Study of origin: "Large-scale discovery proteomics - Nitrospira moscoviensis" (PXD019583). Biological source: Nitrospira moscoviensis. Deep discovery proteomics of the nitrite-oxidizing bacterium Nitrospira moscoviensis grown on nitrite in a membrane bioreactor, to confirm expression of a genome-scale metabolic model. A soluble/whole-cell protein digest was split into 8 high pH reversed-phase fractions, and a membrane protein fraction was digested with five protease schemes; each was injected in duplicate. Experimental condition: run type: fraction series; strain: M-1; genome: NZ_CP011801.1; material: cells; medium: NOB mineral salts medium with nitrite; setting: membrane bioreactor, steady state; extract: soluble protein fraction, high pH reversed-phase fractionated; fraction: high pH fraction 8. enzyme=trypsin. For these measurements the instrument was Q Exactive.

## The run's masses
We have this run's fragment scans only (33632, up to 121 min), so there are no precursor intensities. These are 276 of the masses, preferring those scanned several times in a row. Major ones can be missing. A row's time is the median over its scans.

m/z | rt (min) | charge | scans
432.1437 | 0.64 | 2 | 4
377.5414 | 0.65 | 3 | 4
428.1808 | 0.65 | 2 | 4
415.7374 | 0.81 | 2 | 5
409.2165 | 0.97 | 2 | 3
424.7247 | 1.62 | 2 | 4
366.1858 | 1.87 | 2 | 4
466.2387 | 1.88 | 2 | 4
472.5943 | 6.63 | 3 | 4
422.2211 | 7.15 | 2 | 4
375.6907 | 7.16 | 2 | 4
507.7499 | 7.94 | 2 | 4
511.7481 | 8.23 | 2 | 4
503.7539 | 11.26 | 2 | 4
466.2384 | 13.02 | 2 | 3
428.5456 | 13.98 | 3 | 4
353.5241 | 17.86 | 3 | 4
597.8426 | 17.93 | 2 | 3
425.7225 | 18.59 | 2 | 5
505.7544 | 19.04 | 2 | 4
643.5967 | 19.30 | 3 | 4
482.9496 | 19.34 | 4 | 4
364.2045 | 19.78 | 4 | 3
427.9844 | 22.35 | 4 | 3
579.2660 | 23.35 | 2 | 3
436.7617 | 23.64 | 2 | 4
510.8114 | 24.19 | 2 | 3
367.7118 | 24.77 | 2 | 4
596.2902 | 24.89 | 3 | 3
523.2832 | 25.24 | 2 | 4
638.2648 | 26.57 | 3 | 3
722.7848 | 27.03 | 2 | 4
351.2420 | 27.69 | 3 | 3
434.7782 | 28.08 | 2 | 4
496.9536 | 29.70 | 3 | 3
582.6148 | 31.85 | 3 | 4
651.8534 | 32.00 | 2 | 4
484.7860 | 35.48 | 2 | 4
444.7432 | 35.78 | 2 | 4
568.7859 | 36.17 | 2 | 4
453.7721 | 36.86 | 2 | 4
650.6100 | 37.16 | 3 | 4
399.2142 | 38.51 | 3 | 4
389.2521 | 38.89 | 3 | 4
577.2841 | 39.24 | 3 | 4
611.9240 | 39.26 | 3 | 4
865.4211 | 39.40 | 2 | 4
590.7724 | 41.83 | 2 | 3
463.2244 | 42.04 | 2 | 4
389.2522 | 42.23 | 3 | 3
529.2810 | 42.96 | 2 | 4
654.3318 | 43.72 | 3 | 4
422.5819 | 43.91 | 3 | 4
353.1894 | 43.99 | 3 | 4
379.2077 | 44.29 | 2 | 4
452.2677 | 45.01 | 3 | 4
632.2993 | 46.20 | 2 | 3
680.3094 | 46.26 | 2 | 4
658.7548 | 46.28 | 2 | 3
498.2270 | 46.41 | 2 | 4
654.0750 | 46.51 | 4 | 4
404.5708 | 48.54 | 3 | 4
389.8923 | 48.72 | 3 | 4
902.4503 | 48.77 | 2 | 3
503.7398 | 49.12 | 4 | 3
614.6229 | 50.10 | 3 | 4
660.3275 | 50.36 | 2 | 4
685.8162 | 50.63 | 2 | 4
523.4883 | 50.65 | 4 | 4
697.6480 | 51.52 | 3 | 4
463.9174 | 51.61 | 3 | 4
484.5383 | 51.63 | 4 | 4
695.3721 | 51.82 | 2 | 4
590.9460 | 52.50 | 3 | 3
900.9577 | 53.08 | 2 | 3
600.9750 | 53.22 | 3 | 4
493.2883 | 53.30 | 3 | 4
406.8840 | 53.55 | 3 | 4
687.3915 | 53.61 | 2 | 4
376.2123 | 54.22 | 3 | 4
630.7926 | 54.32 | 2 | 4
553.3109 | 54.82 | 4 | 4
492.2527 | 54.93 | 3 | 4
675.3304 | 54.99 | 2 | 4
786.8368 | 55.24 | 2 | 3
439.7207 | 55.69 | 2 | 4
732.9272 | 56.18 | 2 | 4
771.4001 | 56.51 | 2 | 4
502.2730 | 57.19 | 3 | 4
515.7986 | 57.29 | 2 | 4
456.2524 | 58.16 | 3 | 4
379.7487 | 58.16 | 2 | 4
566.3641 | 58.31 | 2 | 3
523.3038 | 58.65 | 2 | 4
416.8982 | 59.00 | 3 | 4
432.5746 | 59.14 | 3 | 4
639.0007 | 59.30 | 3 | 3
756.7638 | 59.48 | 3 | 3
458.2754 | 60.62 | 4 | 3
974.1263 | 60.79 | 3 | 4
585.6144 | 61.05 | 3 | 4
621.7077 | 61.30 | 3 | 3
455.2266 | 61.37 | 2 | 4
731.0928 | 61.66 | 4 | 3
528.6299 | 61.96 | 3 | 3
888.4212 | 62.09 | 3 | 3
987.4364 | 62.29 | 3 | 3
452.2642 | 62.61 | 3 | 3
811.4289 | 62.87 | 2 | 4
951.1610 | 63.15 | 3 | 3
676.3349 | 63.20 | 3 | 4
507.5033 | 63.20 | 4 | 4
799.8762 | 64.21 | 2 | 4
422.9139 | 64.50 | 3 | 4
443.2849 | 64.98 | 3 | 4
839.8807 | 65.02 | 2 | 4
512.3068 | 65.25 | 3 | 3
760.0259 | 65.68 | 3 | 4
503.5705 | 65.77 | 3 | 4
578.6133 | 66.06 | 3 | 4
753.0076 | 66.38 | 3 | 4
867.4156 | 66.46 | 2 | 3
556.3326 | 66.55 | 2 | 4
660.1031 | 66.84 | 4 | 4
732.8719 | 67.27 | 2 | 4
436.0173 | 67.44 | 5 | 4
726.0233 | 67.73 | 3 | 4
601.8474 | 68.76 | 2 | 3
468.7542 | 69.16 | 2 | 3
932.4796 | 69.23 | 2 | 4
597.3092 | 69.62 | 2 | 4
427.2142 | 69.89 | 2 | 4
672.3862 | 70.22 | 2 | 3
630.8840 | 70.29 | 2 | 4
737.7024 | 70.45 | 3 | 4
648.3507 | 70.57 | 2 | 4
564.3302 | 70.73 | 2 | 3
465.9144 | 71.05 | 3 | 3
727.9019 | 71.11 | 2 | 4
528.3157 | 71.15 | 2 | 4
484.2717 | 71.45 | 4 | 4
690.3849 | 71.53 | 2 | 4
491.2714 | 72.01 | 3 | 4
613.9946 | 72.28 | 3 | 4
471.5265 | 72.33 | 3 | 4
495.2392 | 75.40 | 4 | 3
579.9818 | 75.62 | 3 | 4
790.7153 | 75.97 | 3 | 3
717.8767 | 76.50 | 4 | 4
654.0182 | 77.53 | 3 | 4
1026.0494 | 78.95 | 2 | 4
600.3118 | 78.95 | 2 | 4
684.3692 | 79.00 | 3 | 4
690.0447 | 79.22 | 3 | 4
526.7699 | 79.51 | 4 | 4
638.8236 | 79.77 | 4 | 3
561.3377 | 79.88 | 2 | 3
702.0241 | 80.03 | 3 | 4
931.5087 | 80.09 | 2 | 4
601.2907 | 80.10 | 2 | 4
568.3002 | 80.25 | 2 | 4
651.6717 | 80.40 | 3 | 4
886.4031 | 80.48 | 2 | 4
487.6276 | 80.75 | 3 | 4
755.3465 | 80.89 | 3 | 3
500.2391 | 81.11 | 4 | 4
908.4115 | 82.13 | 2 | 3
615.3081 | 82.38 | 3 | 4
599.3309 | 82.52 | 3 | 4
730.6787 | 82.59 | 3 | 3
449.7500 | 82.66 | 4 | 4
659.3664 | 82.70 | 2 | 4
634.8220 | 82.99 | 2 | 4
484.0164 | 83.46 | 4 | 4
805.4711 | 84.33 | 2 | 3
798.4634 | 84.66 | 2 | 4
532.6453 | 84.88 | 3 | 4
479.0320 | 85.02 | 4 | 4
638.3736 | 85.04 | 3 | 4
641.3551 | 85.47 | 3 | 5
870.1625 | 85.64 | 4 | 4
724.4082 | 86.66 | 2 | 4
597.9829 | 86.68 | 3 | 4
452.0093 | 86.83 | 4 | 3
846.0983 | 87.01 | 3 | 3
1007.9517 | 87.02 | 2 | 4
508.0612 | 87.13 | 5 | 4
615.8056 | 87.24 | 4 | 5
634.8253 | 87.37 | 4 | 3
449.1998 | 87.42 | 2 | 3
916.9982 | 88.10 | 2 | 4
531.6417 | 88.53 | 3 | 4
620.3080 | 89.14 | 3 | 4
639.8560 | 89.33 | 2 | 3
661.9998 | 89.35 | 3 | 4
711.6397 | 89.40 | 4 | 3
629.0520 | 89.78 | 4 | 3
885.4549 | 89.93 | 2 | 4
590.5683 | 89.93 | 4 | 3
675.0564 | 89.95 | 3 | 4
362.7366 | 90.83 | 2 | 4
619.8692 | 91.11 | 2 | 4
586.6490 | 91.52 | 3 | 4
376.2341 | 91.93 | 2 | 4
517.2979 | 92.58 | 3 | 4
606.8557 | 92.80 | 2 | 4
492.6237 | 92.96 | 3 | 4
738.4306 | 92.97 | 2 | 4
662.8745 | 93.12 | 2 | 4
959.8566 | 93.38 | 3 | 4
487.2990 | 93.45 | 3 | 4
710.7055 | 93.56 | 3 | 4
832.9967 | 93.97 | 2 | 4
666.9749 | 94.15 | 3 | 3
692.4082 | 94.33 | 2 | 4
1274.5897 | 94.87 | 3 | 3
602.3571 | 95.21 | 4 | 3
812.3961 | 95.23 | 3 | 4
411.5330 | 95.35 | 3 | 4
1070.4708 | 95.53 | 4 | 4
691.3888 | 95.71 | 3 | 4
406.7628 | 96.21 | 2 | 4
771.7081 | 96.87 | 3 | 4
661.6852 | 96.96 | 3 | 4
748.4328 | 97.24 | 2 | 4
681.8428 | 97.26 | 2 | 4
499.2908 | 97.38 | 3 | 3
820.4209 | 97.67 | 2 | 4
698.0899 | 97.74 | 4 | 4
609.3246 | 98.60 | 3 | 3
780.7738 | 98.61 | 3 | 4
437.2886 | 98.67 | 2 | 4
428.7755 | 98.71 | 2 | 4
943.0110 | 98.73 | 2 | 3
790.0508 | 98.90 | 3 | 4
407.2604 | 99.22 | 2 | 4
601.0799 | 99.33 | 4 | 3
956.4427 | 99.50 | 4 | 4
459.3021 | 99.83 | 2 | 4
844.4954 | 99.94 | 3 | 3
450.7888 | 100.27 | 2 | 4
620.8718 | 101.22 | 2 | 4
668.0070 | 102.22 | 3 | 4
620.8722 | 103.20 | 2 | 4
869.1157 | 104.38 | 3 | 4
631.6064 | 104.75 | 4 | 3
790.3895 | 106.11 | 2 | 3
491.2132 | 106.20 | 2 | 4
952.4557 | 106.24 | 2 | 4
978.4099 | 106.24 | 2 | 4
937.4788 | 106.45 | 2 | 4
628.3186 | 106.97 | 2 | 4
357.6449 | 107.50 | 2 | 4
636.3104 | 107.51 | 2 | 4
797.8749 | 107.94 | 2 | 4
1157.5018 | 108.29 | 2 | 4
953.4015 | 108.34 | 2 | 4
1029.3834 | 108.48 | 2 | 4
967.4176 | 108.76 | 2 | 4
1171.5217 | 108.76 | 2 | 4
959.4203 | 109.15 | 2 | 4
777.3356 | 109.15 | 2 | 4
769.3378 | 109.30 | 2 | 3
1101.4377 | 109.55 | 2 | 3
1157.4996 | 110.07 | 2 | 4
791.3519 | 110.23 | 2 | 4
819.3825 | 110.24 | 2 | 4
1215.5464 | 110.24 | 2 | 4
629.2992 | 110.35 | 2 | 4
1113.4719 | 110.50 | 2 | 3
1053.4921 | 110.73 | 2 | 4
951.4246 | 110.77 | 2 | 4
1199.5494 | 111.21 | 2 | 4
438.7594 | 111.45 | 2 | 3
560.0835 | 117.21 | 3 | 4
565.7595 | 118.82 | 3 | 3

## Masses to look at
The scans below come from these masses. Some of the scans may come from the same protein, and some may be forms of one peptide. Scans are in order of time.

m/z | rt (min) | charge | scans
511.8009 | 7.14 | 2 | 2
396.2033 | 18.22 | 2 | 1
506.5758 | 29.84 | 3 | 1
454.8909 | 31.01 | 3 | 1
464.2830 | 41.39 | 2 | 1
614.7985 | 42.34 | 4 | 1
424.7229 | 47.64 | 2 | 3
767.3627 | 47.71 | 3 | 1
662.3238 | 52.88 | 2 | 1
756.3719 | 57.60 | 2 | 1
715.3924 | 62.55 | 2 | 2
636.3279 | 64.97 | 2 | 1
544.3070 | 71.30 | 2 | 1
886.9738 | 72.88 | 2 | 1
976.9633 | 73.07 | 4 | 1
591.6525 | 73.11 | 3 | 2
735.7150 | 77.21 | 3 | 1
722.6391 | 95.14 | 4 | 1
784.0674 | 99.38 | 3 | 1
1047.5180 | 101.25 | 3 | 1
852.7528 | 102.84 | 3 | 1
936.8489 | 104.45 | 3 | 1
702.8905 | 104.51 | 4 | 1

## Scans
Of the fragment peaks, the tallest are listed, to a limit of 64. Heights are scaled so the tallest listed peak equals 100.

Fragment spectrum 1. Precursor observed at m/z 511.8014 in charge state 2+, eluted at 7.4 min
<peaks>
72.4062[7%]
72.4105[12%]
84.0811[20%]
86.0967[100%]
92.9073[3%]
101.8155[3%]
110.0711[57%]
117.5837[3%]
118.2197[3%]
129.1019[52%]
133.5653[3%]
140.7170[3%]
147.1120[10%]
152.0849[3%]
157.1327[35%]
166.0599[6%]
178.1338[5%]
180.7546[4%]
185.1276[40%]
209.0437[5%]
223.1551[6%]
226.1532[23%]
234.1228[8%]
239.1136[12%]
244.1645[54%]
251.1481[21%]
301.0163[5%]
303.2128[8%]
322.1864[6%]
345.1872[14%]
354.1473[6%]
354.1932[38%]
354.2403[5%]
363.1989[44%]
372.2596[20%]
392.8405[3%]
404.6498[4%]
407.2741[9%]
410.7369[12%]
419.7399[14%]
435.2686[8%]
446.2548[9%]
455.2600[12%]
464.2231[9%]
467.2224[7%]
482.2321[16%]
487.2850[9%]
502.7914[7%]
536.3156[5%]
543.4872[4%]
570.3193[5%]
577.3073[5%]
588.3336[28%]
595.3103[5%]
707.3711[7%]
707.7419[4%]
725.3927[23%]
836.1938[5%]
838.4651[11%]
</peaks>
Peaks accounted for:
147.1120,y1
244.1645,y2
372.2596,y3
487.2850,y4
588.3336,y5
725.3927,y6
363.1989,y6^2
838.4651,y7
419.7399,y7^2
455.2600,y8^2
185.1276,b2
435.2686,b4
536.3156,b5
129.1019,y1-H2O
226.1532,y2-H2O
570.3193,y5-H2O
354.1932,y6-H2O^2
410.7369,y7-H2O^2
446.2548,y8-H2O^2
157.1327,a2
407.2741,a4
502.7914,precursor-H2O^2
223.1551,internal LH-CO
239.1136,internal HT
251.1481,internal LH
322.1864,internal ALH
467.2224,internal LHTD
482.2321,internal HTDK
84.0811,immonium K-NH3
86.0967,immonium L/I
110.0711,immonium H
Likeliest peptide: LALHTDKPK
Assignment confidence: 0.99

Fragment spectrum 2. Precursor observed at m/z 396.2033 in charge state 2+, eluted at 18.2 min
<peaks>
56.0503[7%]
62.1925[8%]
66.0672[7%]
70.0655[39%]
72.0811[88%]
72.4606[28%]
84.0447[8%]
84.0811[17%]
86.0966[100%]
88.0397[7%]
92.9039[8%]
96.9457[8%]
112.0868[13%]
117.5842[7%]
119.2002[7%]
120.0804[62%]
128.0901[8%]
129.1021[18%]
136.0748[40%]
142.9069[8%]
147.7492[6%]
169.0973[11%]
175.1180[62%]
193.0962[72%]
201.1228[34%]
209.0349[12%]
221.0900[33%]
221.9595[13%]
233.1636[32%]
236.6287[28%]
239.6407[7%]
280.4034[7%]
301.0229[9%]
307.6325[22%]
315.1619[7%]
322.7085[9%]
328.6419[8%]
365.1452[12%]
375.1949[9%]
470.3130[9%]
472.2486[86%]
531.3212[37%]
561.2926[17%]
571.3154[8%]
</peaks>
Peaks accounted for:
175.1180,y1
375.1949,y3
472.2486,y4
236.6287,y4^2
571.3154,y5
221.0900,b2
193.0962,a2
169.0973,internal PA
70.0655,immonium P
72.0811,immonium V
84.0447,immonium E-H2O
112.0868,immonium R-NH3
136.0748,immonium Y
Likeliest peptide: GYVPAER
Assignment confidence: 0.95

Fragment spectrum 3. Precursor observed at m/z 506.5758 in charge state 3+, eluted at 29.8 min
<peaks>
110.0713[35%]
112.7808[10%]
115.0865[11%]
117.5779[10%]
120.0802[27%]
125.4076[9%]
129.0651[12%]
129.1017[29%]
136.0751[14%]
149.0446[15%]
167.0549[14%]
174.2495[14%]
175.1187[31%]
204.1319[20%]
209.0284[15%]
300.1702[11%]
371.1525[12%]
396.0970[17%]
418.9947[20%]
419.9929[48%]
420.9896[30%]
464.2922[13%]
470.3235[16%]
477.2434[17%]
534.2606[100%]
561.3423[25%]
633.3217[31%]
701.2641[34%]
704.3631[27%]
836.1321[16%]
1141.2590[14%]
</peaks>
Peaks accounted for:
175.1187,y1
477.2434,y4
534.2606,y5
633.3217,y6
704.3631,y7
371.1525,b4
701.2641,b8
Likeliest peptide: SPGESGADIAVGSSQR
Assignment confidence: 0.90

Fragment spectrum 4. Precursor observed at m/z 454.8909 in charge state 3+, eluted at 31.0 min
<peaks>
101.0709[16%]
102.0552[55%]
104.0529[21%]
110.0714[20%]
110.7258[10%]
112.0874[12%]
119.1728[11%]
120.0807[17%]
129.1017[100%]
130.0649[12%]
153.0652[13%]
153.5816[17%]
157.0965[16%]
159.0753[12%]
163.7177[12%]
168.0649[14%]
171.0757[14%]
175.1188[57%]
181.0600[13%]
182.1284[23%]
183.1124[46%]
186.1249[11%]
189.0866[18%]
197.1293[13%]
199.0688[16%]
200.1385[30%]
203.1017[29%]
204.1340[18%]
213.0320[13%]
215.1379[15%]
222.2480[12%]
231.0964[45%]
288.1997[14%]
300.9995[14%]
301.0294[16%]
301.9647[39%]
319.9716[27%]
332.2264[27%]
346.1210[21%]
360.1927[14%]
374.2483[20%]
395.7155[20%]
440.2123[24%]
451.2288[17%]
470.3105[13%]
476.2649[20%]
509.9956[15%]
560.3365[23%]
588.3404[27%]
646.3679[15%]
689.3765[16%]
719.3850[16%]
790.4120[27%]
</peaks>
Peaks accounted for:
175.1188,y1
374.2483,y3
588.3404,y5
719.3850,y6
360.1927,y6^2
790.4120,y7
395.7155,y7^2
451.2288,y8-H2O^2
199.0688,b2-H2O
102.0552,a1
189.0866,a2
104.0529,immonium M
112.0874,immonium R-NH3
Likeliest peptide: ESAGVEAMDVAKR
Assignment confidence: 0.90

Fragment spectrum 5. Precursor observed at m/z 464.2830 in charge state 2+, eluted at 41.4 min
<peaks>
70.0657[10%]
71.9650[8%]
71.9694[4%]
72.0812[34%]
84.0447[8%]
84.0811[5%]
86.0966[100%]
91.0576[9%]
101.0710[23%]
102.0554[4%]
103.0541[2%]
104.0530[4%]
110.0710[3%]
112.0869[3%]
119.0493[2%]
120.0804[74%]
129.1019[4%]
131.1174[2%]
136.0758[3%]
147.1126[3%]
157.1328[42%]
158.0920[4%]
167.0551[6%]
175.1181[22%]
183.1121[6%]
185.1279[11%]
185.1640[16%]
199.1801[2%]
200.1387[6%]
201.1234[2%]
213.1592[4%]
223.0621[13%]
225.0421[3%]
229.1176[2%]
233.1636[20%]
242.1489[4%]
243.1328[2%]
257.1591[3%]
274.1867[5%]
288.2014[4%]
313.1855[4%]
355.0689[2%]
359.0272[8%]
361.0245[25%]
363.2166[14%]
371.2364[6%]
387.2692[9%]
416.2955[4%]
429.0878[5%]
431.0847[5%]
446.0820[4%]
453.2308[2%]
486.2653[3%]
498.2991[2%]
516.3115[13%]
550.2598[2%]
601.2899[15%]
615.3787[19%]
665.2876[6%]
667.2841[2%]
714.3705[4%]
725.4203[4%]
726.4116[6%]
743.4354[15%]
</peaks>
Peaks accounted for:
175.1181,y1
274.1867,y2
387.2692,y3
516.3115,y4
615.3787,y5
743.4354,y6
185.1279,b2
313.1855,b3
158.0920,y1-NH3
257.1591,y2-NH3
498.2991,y4-H2O
725.4203,y6-H2O
726.4116,y6-NH3
363.2166,y6-H2O^2
157.1328,a2
185.1640,internal LV-CO
201.1234,internal VE-CO
213.1592,internal LV
229.1176,internal VE
242.1489,internal LQ
243.1328,internal EL
72.0812,immonium V
84.0447,immonium E-H2O
86.0966,immonium L/I
101.0710,immonium Q
102.0554,immonium E
112.0869,immonium R-NH3
Likeliest peptide: ALQVELVR
Assignment confidence: 0.99

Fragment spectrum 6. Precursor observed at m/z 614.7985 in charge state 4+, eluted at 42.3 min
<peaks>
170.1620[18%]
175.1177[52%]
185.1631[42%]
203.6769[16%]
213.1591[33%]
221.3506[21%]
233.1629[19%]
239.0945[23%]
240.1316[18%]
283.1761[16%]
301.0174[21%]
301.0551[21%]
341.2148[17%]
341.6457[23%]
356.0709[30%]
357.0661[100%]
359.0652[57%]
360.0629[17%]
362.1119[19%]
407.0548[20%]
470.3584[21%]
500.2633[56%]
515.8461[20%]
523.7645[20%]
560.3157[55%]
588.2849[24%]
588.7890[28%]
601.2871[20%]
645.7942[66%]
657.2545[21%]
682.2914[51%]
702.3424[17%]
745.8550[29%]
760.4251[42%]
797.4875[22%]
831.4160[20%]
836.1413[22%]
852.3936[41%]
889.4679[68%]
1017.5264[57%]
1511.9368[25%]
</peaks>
Peaks accounted for:
175.1177,y1
523.7645,y9^2
588.2849,y10^2
645.7942,y11^2
702.3424,y12^2
745.8550,y13^2
682.2914,b6
341.6457,b6^2
852.3936,b8
588.7890,y10^2 isotope
Likeliest peptide: RHEDGSIGLSLDETSSPDEVRR isolated at M+1
Assignment confidence: 0.90

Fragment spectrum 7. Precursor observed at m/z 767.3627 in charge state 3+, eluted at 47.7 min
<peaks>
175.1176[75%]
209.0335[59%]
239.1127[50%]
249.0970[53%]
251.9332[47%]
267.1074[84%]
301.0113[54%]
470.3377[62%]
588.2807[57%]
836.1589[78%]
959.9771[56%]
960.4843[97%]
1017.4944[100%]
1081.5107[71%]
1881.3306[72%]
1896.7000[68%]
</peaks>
Peaks accounted for:
175.1176,y1
588.2807,y10^2
1081.5107,y20^2
267.1074,b2
249.0970,b2-H2O
239.1127,a2
Likeliest peptide: HEDGSIGLSLDETSSPDEVRR isolated at M+1
Assignment confidence: 0.60

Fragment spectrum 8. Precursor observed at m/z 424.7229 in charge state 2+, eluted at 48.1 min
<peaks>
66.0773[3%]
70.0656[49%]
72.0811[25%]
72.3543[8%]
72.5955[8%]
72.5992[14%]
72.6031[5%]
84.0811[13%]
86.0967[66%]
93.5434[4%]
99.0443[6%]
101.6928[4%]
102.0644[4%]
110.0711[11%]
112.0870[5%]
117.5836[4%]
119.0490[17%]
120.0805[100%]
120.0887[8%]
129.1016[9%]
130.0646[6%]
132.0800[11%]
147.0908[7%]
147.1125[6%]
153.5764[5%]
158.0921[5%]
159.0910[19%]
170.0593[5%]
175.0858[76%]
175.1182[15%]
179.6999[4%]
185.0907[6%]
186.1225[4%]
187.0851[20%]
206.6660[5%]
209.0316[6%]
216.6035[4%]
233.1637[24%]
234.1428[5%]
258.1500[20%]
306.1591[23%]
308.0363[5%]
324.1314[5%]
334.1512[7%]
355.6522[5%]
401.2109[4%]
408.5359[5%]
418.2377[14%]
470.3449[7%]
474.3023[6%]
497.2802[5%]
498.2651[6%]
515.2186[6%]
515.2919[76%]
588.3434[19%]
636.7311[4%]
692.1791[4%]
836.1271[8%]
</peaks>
Peaks accounted for:
175.1182,y1
418.2377,y4
515.2919,y5
258.1500,y5^2
334.1512,b2
158.0921,y1-NH3
401.2109,y4-NH3
497.2802,y5-H2O
498.2651,y5-NH3
306.1591,a2
185.0907,internal PS
70.0656,immonium P
72.0811,immonium V
112.0870,immonium R-NH3
120.0805,immonium F
159.0910,immonium W
Likeliest peptide: FWPSVGR
Assignment confidence: 0.85

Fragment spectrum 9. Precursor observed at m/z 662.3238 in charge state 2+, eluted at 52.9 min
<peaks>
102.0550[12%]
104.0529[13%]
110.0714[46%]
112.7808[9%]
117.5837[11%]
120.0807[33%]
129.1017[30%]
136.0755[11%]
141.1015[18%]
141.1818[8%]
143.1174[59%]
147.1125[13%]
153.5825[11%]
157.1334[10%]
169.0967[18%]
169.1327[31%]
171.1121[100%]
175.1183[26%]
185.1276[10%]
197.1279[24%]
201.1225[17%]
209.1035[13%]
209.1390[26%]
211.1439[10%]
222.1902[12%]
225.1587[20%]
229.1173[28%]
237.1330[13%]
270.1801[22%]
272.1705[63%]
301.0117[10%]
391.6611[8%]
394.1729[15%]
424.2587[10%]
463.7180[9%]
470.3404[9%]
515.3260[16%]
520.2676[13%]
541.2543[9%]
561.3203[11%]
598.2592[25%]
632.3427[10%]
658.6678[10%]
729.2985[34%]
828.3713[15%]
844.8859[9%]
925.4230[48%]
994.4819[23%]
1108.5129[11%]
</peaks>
Peaks accounted for:
147.1125,y1
394.1729,y3
598.2592,y5
729.2985,y6
828.3713,y7
925.4230,y8
171.1121,b2
270.1801,b3
129.1017,y1-H2O
143.1174,a2
102.0550,immonium E
104.0529,immonium M
120.0807,immonium F
Likeliest peptide: AVVEPVMGFC(cam)SK
Assignment confidence: 0.99

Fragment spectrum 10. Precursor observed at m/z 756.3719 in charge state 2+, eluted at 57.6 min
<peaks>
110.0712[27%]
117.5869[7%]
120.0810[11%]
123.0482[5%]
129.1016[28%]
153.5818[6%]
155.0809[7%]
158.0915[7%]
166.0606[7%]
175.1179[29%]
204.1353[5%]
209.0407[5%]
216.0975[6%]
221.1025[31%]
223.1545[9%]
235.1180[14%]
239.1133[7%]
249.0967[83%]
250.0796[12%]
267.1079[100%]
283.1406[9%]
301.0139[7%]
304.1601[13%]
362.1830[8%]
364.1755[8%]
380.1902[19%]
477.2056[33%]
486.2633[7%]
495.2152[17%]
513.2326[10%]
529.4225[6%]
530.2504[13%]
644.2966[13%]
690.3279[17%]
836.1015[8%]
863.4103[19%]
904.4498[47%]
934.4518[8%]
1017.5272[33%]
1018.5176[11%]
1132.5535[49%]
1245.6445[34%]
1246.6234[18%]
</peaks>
Peaks accounted for:
175.1179,y1
304.1601,y2
530.2504,y4
644.2966,y5
904.4498,y7
1017.5272,y8
1132.5535,y9
1245.6445,y10
267.1079,b2
380.1902,b3
495.2152,b4
158.0915,y1-NH3
513.2326,y4-NH3
249.0967,b2-H2O
362.1830,b3-H2O
477.2056,b4-H2O
239.1133,a2
110.0712,immonium H
120.0810,immonium F
Likeliest peptide: EHIDIFINPEER
Assignment confidence: 0.99

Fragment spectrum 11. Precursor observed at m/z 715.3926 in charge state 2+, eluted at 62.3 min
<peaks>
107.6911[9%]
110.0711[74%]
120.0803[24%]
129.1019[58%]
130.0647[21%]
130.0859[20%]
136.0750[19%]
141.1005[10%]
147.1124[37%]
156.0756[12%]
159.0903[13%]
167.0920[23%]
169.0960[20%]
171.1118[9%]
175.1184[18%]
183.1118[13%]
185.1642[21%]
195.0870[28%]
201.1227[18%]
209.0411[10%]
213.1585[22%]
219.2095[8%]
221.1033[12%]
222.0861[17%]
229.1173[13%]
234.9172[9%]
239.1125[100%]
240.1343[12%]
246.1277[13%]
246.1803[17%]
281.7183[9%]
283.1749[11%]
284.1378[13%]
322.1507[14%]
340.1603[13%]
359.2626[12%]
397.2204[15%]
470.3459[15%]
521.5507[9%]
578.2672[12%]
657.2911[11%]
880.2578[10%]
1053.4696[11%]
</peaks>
Peaks accounted for:
147.1124,y1
246.1803,y2
359.2626,y3
239.1125,b2
340.1603,b3
129.1019,y1-H2O
130.0859,y1-NH3
221.1033,b2-H2O
322.1507,b3-H2O
657.2911,b6-H2O
185.1642,internal IV-CO
213.1585,internal IV
284.1378,internal PW
397.2204,internal PWI
110.0711,immonium H
120.0803,immonium F
159.0903,immonium W
Likeliest peptide: THTTFSPWIIVK
Assignment confidence: 0.90

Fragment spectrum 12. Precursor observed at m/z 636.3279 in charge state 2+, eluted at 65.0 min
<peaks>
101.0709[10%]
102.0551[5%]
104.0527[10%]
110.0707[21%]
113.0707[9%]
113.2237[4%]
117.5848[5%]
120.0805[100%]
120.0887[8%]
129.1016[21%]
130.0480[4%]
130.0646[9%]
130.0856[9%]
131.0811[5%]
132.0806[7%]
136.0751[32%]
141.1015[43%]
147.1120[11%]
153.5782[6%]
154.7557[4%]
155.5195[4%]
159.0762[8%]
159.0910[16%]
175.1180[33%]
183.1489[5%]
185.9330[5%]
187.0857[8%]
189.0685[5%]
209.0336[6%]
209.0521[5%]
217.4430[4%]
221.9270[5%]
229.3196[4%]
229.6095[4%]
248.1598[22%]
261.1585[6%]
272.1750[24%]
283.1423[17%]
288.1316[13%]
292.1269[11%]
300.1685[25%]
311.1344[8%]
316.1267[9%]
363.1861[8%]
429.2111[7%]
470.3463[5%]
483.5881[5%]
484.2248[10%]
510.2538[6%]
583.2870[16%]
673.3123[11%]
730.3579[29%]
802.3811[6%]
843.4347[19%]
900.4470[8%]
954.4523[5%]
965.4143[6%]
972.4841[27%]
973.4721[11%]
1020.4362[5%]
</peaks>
Peaks accounted for:
175.1180,y1
484.2248,y4
583.2870,y5
730.3579,y6
843.4347,y7
972.4841,y8
300.1685,b2
429.2111,b3
283.1423,y5-H2O^2
272.1750,a2
261.1585,internal IF
288.1316,internal WE-CO
316.1267,internal WE
102.0551,immonium E
110.0707,immonium H
120.0805,immonium F
159.0910,immonium W
Likeliest peptide: LWEIFVGHDR
Assignment confidence: 0.99

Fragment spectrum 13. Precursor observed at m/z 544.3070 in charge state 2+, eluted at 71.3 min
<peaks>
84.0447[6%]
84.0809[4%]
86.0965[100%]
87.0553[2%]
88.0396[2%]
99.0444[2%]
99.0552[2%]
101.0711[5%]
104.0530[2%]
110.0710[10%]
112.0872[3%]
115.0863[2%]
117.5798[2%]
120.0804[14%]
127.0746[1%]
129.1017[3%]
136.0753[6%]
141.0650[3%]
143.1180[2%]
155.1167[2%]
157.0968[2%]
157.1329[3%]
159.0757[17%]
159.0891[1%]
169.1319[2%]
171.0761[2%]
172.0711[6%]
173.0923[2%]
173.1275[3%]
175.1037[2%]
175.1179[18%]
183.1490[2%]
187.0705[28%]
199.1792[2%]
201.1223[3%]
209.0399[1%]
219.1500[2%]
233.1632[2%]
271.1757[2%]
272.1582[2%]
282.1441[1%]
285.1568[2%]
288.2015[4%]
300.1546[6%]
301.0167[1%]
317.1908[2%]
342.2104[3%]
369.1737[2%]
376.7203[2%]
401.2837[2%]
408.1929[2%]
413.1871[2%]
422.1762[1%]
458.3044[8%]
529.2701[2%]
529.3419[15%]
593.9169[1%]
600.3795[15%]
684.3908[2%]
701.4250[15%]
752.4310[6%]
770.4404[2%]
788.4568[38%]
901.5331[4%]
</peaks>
Peaks accounted for:
175.1179,y1
288.2015,y2
401.2837,y3
458.3044,y4
529.3419,y5
600.3795,y6
701.4250,y7
788.4568,y8
901.5331,y9
187.0705,b2
300.1546,b3
271.1757,y2-NH3
684.3908,y7-NH3
342.2104,y7-H2O^2
770.4404,y8-H2O
282.1441,b3-H2O
369.1737,b4-H2O
88.0396,a1
159.0757,a2
272.1582,a3
173.0923,internal TA
173.1275,internal LS-CO
201.1223,internal LS
86.0965,immonium L/I
112.0872,immonium R-NH3
Likeliest peptide: DALSTAAGILR
Assignment confidence: 0.99

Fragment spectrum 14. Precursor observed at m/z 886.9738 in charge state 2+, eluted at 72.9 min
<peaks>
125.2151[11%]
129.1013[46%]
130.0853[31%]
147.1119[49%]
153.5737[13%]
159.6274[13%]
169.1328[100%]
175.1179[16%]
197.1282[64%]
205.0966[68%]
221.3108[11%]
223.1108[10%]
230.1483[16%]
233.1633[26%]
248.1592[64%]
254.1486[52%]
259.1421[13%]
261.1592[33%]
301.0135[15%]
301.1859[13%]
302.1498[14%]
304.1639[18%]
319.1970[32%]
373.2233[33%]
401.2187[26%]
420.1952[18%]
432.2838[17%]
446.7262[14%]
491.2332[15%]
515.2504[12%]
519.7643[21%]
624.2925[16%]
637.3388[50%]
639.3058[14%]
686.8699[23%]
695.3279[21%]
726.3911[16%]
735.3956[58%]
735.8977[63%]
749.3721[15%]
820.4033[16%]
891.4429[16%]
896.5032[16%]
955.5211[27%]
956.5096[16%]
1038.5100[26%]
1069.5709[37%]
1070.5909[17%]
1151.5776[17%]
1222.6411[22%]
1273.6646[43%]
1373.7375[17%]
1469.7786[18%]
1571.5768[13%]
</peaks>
Peaks accounted for:
147.1119,y1
248.1592,y2
319.1970,y3
432.2838,y4
955.5211,y9
1069.5709,y11
1273.6646,y13
637.3388,y13^2
686.8699,y14^2
1469.7786,y15
735.3956,y15^2
205.0966,b2
304.1639,b3
401.2187,b4
129.1013,y1-H2O
130.0853,y1-NH3
230.1483,y2-H2O
301.1859,y3-H2O
726.3911,y15-H2O^2
373.2233,a4
169.1328,internal VP-CO
197.1282,internal VP
233.1633,internal FL-CO
254.1486,internal GVP
261.1592,internal FL
735.8977,y15^2 isotope
Likeliest peptide: FGVPVGFGGPHAAFLATK
Assignment confidence: 0.99

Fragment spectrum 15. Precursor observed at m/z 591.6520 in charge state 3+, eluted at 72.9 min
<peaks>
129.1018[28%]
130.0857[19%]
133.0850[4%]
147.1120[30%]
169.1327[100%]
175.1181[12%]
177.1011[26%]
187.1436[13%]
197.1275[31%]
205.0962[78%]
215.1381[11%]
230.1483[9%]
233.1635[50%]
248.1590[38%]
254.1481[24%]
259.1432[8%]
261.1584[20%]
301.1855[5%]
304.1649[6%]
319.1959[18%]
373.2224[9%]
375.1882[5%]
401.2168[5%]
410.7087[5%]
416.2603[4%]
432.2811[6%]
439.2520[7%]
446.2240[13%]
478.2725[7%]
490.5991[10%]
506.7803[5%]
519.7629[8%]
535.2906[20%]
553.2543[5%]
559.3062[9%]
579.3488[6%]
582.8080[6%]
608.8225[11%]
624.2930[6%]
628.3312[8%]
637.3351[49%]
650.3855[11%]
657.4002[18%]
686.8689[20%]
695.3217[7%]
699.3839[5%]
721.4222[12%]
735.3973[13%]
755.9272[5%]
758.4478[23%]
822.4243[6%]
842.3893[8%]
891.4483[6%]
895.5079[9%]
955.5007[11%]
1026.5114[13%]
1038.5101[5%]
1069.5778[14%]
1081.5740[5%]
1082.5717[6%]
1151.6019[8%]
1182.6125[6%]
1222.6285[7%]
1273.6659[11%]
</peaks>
Same neutral mass as scan 14, in a different charge state and at about the same time. Shared peaks include that scan's y2, y3, y4, y11, y13, y13^2, y14^2 and y15^2.
Peaks accounted for:
147.1120,y1
248.1590,y2
319.1959,y3
432.2811,y4
579.3488,y5
650.3855,y6
721.4222,y7
478.2725,y9^2
506.7803,y10^2
1069.5778,y11
535.2906,y11^2
608.8225,y12^2
1273.6659,y13
637.3351,y13^2
686.8689,y14^2
735.3973,y15^2
490.5991,y15^3
205.0962,b2
304.1649,b3
401.2168,b4
129.1018,y1-H2O
130.0857,y1-NH3
230.1483,y2-H2O
301.1855,y3-H2O
628.3312,y13-H2O^2
177.1011,a2
373.2224,a4
169.1327,internal VP-CO
197.1275,internal VP
254.1481,internal GVP
Likeliest peptide: FGVPVGFGGPHAAFLATK
Assignment confidence: 0.99
Further peaks fit a co-eluting peptide: FLLTLTGEHTGALGAIR, charge 3, m/z 590.67; its peaks: y1 175.1181, b2 261.1584, y4 416.2603, y7 657.4002, y8 758.4478, y9 895.5079, y11 1081.5740, y12 1182.6125

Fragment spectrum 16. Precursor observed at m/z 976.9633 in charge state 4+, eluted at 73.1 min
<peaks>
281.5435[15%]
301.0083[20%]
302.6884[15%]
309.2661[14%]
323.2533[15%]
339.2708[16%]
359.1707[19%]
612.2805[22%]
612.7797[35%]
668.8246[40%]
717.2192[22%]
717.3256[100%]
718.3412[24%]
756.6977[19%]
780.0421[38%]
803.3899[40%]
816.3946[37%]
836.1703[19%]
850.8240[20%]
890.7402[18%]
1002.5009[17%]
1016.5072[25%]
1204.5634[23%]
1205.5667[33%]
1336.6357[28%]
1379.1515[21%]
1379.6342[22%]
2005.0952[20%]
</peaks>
Peaks accounted for:
717.3256,y6
359.1707,y6^2
816.3946,y7
1016.5072,y9
1204.5634,y11
612.2805,b11^2
1336.6357,b12
668.8246,b12^2
756.6977,b22^3
718.3412,b7-H2O
1205.5667,b11-H2O
612.7797,b11^2 isotope
Likeliest peptide: AQGEGHRDVC(cam)LIPVSAHGTNPASAAMAGMTVVPVAC(cam)DR isolated at M+2
Assignment confidence: 0.40
Alternatives: AQGEGHRDVC(cam)LIPVSAHGTN(deam)PASAAMAGMTVVPVAC(cam)DR isolated at M+1 - 0.20
Either deamidation, or the instrument picked a heavier isotope.

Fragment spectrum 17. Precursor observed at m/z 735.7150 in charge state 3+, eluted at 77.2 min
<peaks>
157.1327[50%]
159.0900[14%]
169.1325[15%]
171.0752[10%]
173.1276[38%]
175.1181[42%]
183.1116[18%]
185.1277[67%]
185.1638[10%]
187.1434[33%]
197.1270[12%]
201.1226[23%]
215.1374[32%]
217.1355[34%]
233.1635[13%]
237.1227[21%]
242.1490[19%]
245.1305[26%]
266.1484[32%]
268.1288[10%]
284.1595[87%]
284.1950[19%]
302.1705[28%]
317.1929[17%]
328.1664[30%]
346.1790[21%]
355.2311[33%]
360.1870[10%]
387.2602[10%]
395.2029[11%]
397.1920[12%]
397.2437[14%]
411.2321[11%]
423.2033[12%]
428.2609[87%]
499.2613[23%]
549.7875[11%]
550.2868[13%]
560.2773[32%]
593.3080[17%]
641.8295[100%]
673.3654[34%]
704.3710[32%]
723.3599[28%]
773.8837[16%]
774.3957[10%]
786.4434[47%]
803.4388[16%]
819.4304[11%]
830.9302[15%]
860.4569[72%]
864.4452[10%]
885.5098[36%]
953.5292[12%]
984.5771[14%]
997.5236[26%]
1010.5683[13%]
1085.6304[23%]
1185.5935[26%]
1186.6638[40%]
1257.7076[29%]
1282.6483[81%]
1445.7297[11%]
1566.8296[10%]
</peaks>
Peaks accounted for:
175.1181,y1
428.2609,y4
704.3710,y6
803.4388,y7
860.4569,y8
997.5236,y9
499.2613,y9^2
549.7875,y10^2
1185.5935,y11
593.3080,y11^2
1282.6483,y12
641.8295,y12^2
723.3599,y13^2
773.8837,y14^2
201.1226,b2
302.1705,b3
411.2321,y4-NH3
183.1116,b2-H2O
284.1595,b3-H2O
397.2437,b4-H2O
173.1276,a2
187.1434,internal TL-CO
197.1270,internal TL-H2O
215.1374,internal TL
217.1355,internal LM-CO
245.1305,internal LM
328.1664,internal TLM-H2O
346.1790,internal TLM
395.2029,internal THGV
550.2868,y10^2 isotope
Likeliest peptide: LSTLMLTYPSTHGVFEPGVR
Assignment confidence: 0.99
Further peaks fit a co-eluting peptide: IALGLVAGNHATTVVLLNEAAR, charge 3, m/z 735.09; its peaks: b2 185.1277, y3 317.1929, b4 355.2311, y5 560.2773, y6 673.3654, y7 786.4434, y8 885.5098, y9 984.5771, y10 1085.6304, y12 1257.7076

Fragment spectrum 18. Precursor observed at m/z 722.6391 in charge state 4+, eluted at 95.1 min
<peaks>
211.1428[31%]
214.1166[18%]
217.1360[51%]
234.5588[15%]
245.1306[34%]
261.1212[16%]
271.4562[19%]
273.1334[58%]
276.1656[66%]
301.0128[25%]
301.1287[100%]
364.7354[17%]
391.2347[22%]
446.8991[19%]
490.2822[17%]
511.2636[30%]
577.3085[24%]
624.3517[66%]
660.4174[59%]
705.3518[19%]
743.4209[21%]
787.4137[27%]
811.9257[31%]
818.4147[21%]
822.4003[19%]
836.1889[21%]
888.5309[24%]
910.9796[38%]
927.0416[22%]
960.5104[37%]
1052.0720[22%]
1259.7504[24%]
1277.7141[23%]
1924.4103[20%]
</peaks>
Peaks accounted for:
391.2347,y3
660.4174,y5
888.5309,y7
1277.7141,y10
743.4209,y12^2
301.1287,b2
511.2636,b4
624.3517,b5
787.4137,b6
273.1334,a2
211.1428,internal PI
245.1306,internal PF
261.1212,internal YP
Likeliest peptide: HYPILYTGTSGLVAHEFILDLRPFK
Assignment confidence: 0.90

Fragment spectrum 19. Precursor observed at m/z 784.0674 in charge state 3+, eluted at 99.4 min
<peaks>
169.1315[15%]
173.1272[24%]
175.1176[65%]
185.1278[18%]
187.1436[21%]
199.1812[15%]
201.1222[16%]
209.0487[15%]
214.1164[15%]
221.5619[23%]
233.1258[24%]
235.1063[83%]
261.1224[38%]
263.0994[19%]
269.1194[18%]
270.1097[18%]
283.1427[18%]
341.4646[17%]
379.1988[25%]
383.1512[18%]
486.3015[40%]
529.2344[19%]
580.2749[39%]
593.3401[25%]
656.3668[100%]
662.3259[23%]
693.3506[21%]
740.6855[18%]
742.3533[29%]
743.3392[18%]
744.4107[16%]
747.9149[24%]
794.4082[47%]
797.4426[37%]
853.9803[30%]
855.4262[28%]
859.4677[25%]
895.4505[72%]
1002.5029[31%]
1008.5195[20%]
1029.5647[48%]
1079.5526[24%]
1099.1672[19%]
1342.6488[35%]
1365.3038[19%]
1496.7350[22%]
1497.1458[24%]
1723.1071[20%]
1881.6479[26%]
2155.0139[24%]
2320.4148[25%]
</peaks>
Peaks accounted for: no assignments
Likeliest peptide: unassigned
Several fragments fit a peptide of similar m/z: DFSGVVHIFPNGAITTLSNMTK, charge 3, m/z 783.73; its peaks: y3 379.1988, y5 580.2749, b7 742.3533, y7 794.4082, y8 895.4505, b9 1002.5029

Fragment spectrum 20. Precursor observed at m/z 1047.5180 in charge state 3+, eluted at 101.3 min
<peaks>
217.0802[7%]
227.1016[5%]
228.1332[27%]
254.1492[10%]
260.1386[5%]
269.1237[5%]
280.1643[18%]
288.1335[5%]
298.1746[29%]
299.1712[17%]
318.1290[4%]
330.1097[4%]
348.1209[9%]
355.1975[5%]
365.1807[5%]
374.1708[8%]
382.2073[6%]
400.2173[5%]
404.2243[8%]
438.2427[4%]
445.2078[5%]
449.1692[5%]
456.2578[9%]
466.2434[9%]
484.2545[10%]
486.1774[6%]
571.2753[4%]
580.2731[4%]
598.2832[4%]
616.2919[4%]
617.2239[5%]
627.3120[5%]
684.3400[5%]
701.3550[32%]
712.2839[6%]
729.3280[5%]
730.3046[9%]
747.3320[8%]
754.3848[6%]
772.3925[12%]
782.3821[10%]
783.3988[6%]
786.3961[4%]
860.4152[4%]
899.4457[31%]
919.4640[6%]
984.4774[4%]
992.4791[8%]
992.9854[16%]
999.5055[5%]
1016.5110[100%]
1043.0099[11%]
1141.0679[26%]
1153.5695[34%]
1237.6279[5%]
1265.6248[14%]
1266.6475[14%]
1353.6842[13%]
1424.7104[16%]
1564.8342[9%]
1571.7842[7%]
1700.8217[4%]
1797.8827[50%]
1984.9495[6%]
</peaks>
Peaks accounted for:
404.2243,y3
701.3550,y6
772.3925,y7
919.4640,y8
1016.5110,y9
1153.5695,y10
1266.6475,y11
1353.6842,y12
1424.7104,y13
1571.7842,y14
786.3961,y14^2
1700.8217,y15
1797.8827,y16
899.4457,y16^2
992.4791,y17^2
1043.0099,y18^2
1141.0679,y20^2
228.1332,b2
299.1712,b3
400.2173,b4
616.2919,b6
747.3320,b7
860.4152,b8
754.3848,y7-H2O
382.2073,b4-H2O
598.2832,b6-H2O
729.3280,b7-H2O
730.3046,b7-NH3
217.0802,internal SE
227.1016,internal PE
260.1386,internal TW-CO
280.1643,internal PVT-H2O
288.1335,internal TW
298.1746,internal PVT
318.1290,internal TSE
330.1097,internal SEM-H2O
348.1209,internal SEM
374.1708,internal EML
445.2078,internal PEFA
449.1692,internal TSEM
484.2545,internal PVTW
992.9854,y17^2 isotope
Likeliest peptide: LNATSEMLPVTWPEFASLHPFAPAEQTR
Assignment confidence: 0.99

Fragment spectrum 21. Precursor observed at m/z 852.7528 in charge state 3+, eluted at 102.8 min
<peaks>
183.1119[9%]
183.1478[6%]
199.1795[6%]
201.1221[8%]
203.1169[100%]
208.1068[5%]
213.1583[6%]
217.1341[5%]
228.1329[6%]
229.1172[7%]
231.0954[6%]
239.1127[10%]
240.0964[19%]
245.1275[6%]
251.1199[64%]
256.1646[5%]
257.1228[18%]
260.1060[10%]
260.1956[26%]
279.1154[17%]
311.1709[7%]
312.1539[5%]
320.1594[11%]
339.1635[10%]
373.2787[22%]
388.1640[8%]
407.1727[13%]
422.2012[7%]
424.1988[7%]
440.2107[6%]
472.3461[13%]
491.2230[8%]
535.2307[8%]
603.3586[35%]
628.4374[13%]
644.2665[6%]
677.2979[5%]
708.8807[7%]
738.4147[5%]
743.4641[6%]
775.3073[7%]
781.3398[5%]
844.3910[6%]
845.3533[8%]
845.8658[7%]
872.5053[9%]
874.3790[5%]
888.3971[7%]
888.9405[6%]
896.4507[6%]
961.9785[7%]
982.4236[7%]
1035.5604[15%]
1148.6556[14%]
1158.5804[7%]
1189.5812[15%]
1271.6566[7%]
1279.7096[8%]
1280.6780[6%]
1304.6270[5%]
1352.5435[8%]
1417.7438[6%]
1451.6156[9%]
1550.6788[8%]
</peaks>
Peaks accounted for:
260.1956,y2
373.2787,y3
472.3461,y4
628.4374,y6
743.4641,y7
872.5053,y8
1035.5604,y9
1148.6556,y10
708.8807,y12^2
961.9785,y16^2
279.1154,b2
407.1727,b3
535.2307,b4
251.1199,a2
256.1646,internal GVV
388.1640,internal MQQ
Likeliest peptide: FMQQVTEFEHMLYEDGVVIIK
Assignment confidence: 0.99

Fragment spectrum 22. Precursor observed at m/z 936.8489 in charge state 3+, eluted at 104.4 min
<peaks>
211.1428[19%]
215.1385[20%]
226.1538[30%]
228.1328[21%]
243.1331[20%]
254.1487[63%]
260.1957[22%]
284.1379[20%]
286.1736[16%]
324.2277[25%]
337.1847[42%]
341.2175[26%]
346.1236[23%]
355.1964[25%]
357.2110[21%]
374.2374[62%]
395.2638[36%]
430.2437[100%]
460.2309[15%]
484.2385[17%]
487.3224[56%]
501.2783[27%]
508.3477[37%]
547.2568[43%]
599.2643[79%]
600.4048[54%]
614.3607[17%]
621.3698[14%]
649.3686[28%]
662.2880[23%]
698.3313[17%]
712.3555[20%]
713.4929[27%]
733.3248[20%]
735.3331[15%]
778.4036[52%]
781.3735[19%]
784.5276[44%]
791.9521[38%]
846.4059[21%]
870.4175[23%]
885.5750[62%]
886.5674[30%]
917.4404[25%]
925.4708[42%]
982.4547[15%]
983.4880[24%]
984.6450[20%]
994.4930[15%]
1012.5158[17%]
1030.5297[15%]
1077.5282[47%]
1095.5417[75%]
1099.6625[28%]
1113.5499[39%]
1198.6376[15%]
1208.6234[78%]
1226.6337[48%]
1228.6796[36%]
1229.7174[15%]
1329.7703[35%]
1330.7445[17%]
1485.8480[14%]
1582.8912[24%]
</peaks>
Peaks accounted for:
260.1957,y2
374.2374,y3
487.3224,y4
600.4048,y5
713.4929,y6
784.5276,y7
885.5750,y8
984.6450,y9
1099.6625,y10
1329.7703,y12
1485.8480,y14
1582.8912,y15
791.9521,y15^2
243.1331,b2
649.3686,b6
778.4036,b7
925.4708,b8
1012.5158,b9
1113.5499,b10
1226.6337,b11
357.2110,y3-NH3
994.4930,b9-H2O
1095.5417,b10-H2O
1208.6234,b11-H2O
215.1385,a2
621.3698,a6
1198.6376,a11
211.1428,internal IP
228.1328,internal LN
254.1487,internal PGV
286.1736,internal TAI
341.2175,internal ILN
346.1236,internal TED
355.1964,internal PGVT
484.2385,internal PGVTE
599.2643,internal PGVTED
Likeliest peptide: IEGVLHEFSTIPGVTEDVTAIILNIK
Assignment confidence: 0.99

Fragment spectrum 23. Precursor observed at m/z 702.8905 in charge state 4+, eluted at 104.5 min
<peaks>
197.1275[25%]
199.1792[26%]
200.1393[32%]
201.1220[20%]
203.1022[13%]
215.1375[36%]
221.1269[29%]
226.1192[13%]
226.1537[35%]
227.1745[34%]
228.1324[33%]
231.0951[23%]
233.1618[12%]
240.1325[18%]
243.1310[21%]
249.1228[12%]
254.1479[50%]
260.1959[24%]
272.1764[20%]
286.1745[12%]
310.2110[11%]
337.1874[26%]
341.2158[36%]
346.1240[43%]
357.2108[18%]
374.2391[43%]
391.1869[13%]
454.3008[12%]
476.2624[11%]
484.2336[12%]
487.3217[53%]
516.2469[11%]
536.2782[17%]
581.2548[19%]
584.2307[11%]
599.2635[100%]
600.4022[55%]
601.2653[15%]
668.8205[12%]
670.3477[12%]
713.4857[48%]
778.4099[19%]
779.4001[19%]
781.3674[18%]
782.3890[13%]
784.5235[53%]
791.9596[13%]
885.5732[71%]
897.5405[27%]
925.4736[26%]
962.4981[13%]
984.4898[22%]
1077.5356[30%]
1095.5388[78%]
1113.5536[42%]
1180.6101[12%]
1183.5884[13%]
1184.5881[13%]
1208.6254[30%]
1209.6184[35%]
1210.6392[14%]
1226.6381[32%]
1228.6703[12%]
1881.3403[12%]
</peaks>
The same neutral mass as scan 22, at another charge and at about the same time. The peaks in common include that scan's y2, y3, y4, y5, y6, y7, y8 and y15^2.
Peaks accounted for:
260.1959,y2
374.2391,y3
487.3217,y4
600.4022,y5
713.4857,y6
784.5235,y7
885.5732,y8
791.9596,y15^2
243.1310,b2
778.4099,b7
925.4736,b8
1113.5536,b10
1226.6381,b11
962.4981,b18^2
357.2108,y3-NH3
1095.5388,b10-H2O
1208.6254,b11-H2O
215.1375,a2
254.1479,internal PGV
286.1745,internal TAI
341.2158,internal ILN
346.1240,internal TED
454.3008,internal IILN
599.2635,internal PGVTED
1209.6184,b11-H2O isotope
Likeliest peptide: IEGVLHEFSTIPGVTEDVTAIILNIK
Assignment confidence: 0.90

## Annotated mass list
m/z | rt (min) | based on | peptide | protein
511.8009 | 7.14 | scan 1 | LALHTDKPK | rpoA
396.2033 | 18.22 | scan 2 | GYVPAER | rpoA
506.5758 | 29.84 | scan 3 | SPGESGADIAVGSSQR | gcvP
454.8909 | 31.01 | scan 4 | ESAGVEAMDVAKR | gcvP
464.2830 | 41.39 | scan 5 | ALQVELVR | ADP/GDP-polyphosphate phosphotransferase (A0A0K2GHC4)
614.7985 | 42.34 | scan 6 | RHEDGSIGLSLDETSSPDEVRR isolated at M+1 | gcvP
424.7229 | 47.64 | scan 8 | FWPSVGR | gcvP
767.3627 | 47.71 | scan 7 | HEDGSIGLSLDETSSPDEVRR isolated at M+1 (uncertain) | gcvP, if the peptide is right
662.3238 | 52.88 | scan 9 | AVVEPVMGFC(cam)SK | ADP/GDP-polyphosphate phosphotransferase (A0A0K2GHC4)
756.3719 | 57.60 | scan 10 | EHIDIFINPEER | rpoA
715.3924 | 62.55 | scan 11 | THTTFSPWIIVK | ADP/GDP-polyphosphate phosphotransferase (A0A0K2GHC4)
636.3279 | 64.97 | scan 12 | LWEIFVGHDR | gcvP
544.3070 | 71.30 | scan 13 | DALSTAAGILR | rpoA
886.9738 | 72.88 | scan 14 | FGVPVGFGGPHAAFLATK | gcvP
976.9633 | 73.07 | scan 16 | AQGEGHRDVC(cam)LIPVSAHGTNPASAAMAGMTVVPVAC(cam)DR isolated at M+2 (only a guess) | gcvP, if the peptide is right
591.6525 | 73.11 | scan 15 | FGVPVGFGGPHAAFLATK | gcvP
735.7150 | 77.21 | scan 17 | LSTLMLTYPSTHGVFEPGVR | gcvP
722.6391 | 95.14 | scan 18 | HYPILYTGTSGLVAHEFILDLRPFK | gcvP
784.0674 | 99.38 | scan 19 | no label | -
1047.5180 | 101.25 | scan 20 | LNATSEMLPVTWPEFASLHPFAPAEQTR | gcvP
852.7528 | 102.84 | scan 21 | FMQQVTEFEHMLYEDGVVIIK | ADP/GDP-polyphosphate phosphotransferase (A0A0K2GHC4)
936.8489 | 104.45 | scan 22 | IEGVLHEFSTIPGVTEDVTAIILNIK | rpoA
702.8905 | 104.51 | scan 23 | IEGVLHEFSTIPGVTEDVTAIILNIK | rpoA

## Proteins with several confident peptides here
- Scans 1, 2, 10, 13, 22 and 23: 5 peptides of DNA-directed RNA polymerase subunit alpha (rpoA, A0A0K2G9L2). These scans cover residues 63-88, 92-100, 152-158 and 213-235 of its 332 residues.
- Scans 3, 4, 6, 8, 12, 14, 15, 17, 18 and 20: 9 peptides of Glycine dehydrogenase (decarboxylating) (gcvP, A0A0K2G6R6). These scans cover residues 259-292, 418-449, 518-545, 648-667, 800-837 and 934-940 of its 962 residues. Scans 7 and 16 may belong here too.
- Scans 5, 9, 11 and 21: 4 peptides of ADP/GDP-polyphosphate phosphotransferase (NITMOv2_3951, A0A0K2GHC4). These scans cover residues 98-105, 187-198, 204-224 and 276-287 of its 337 residues.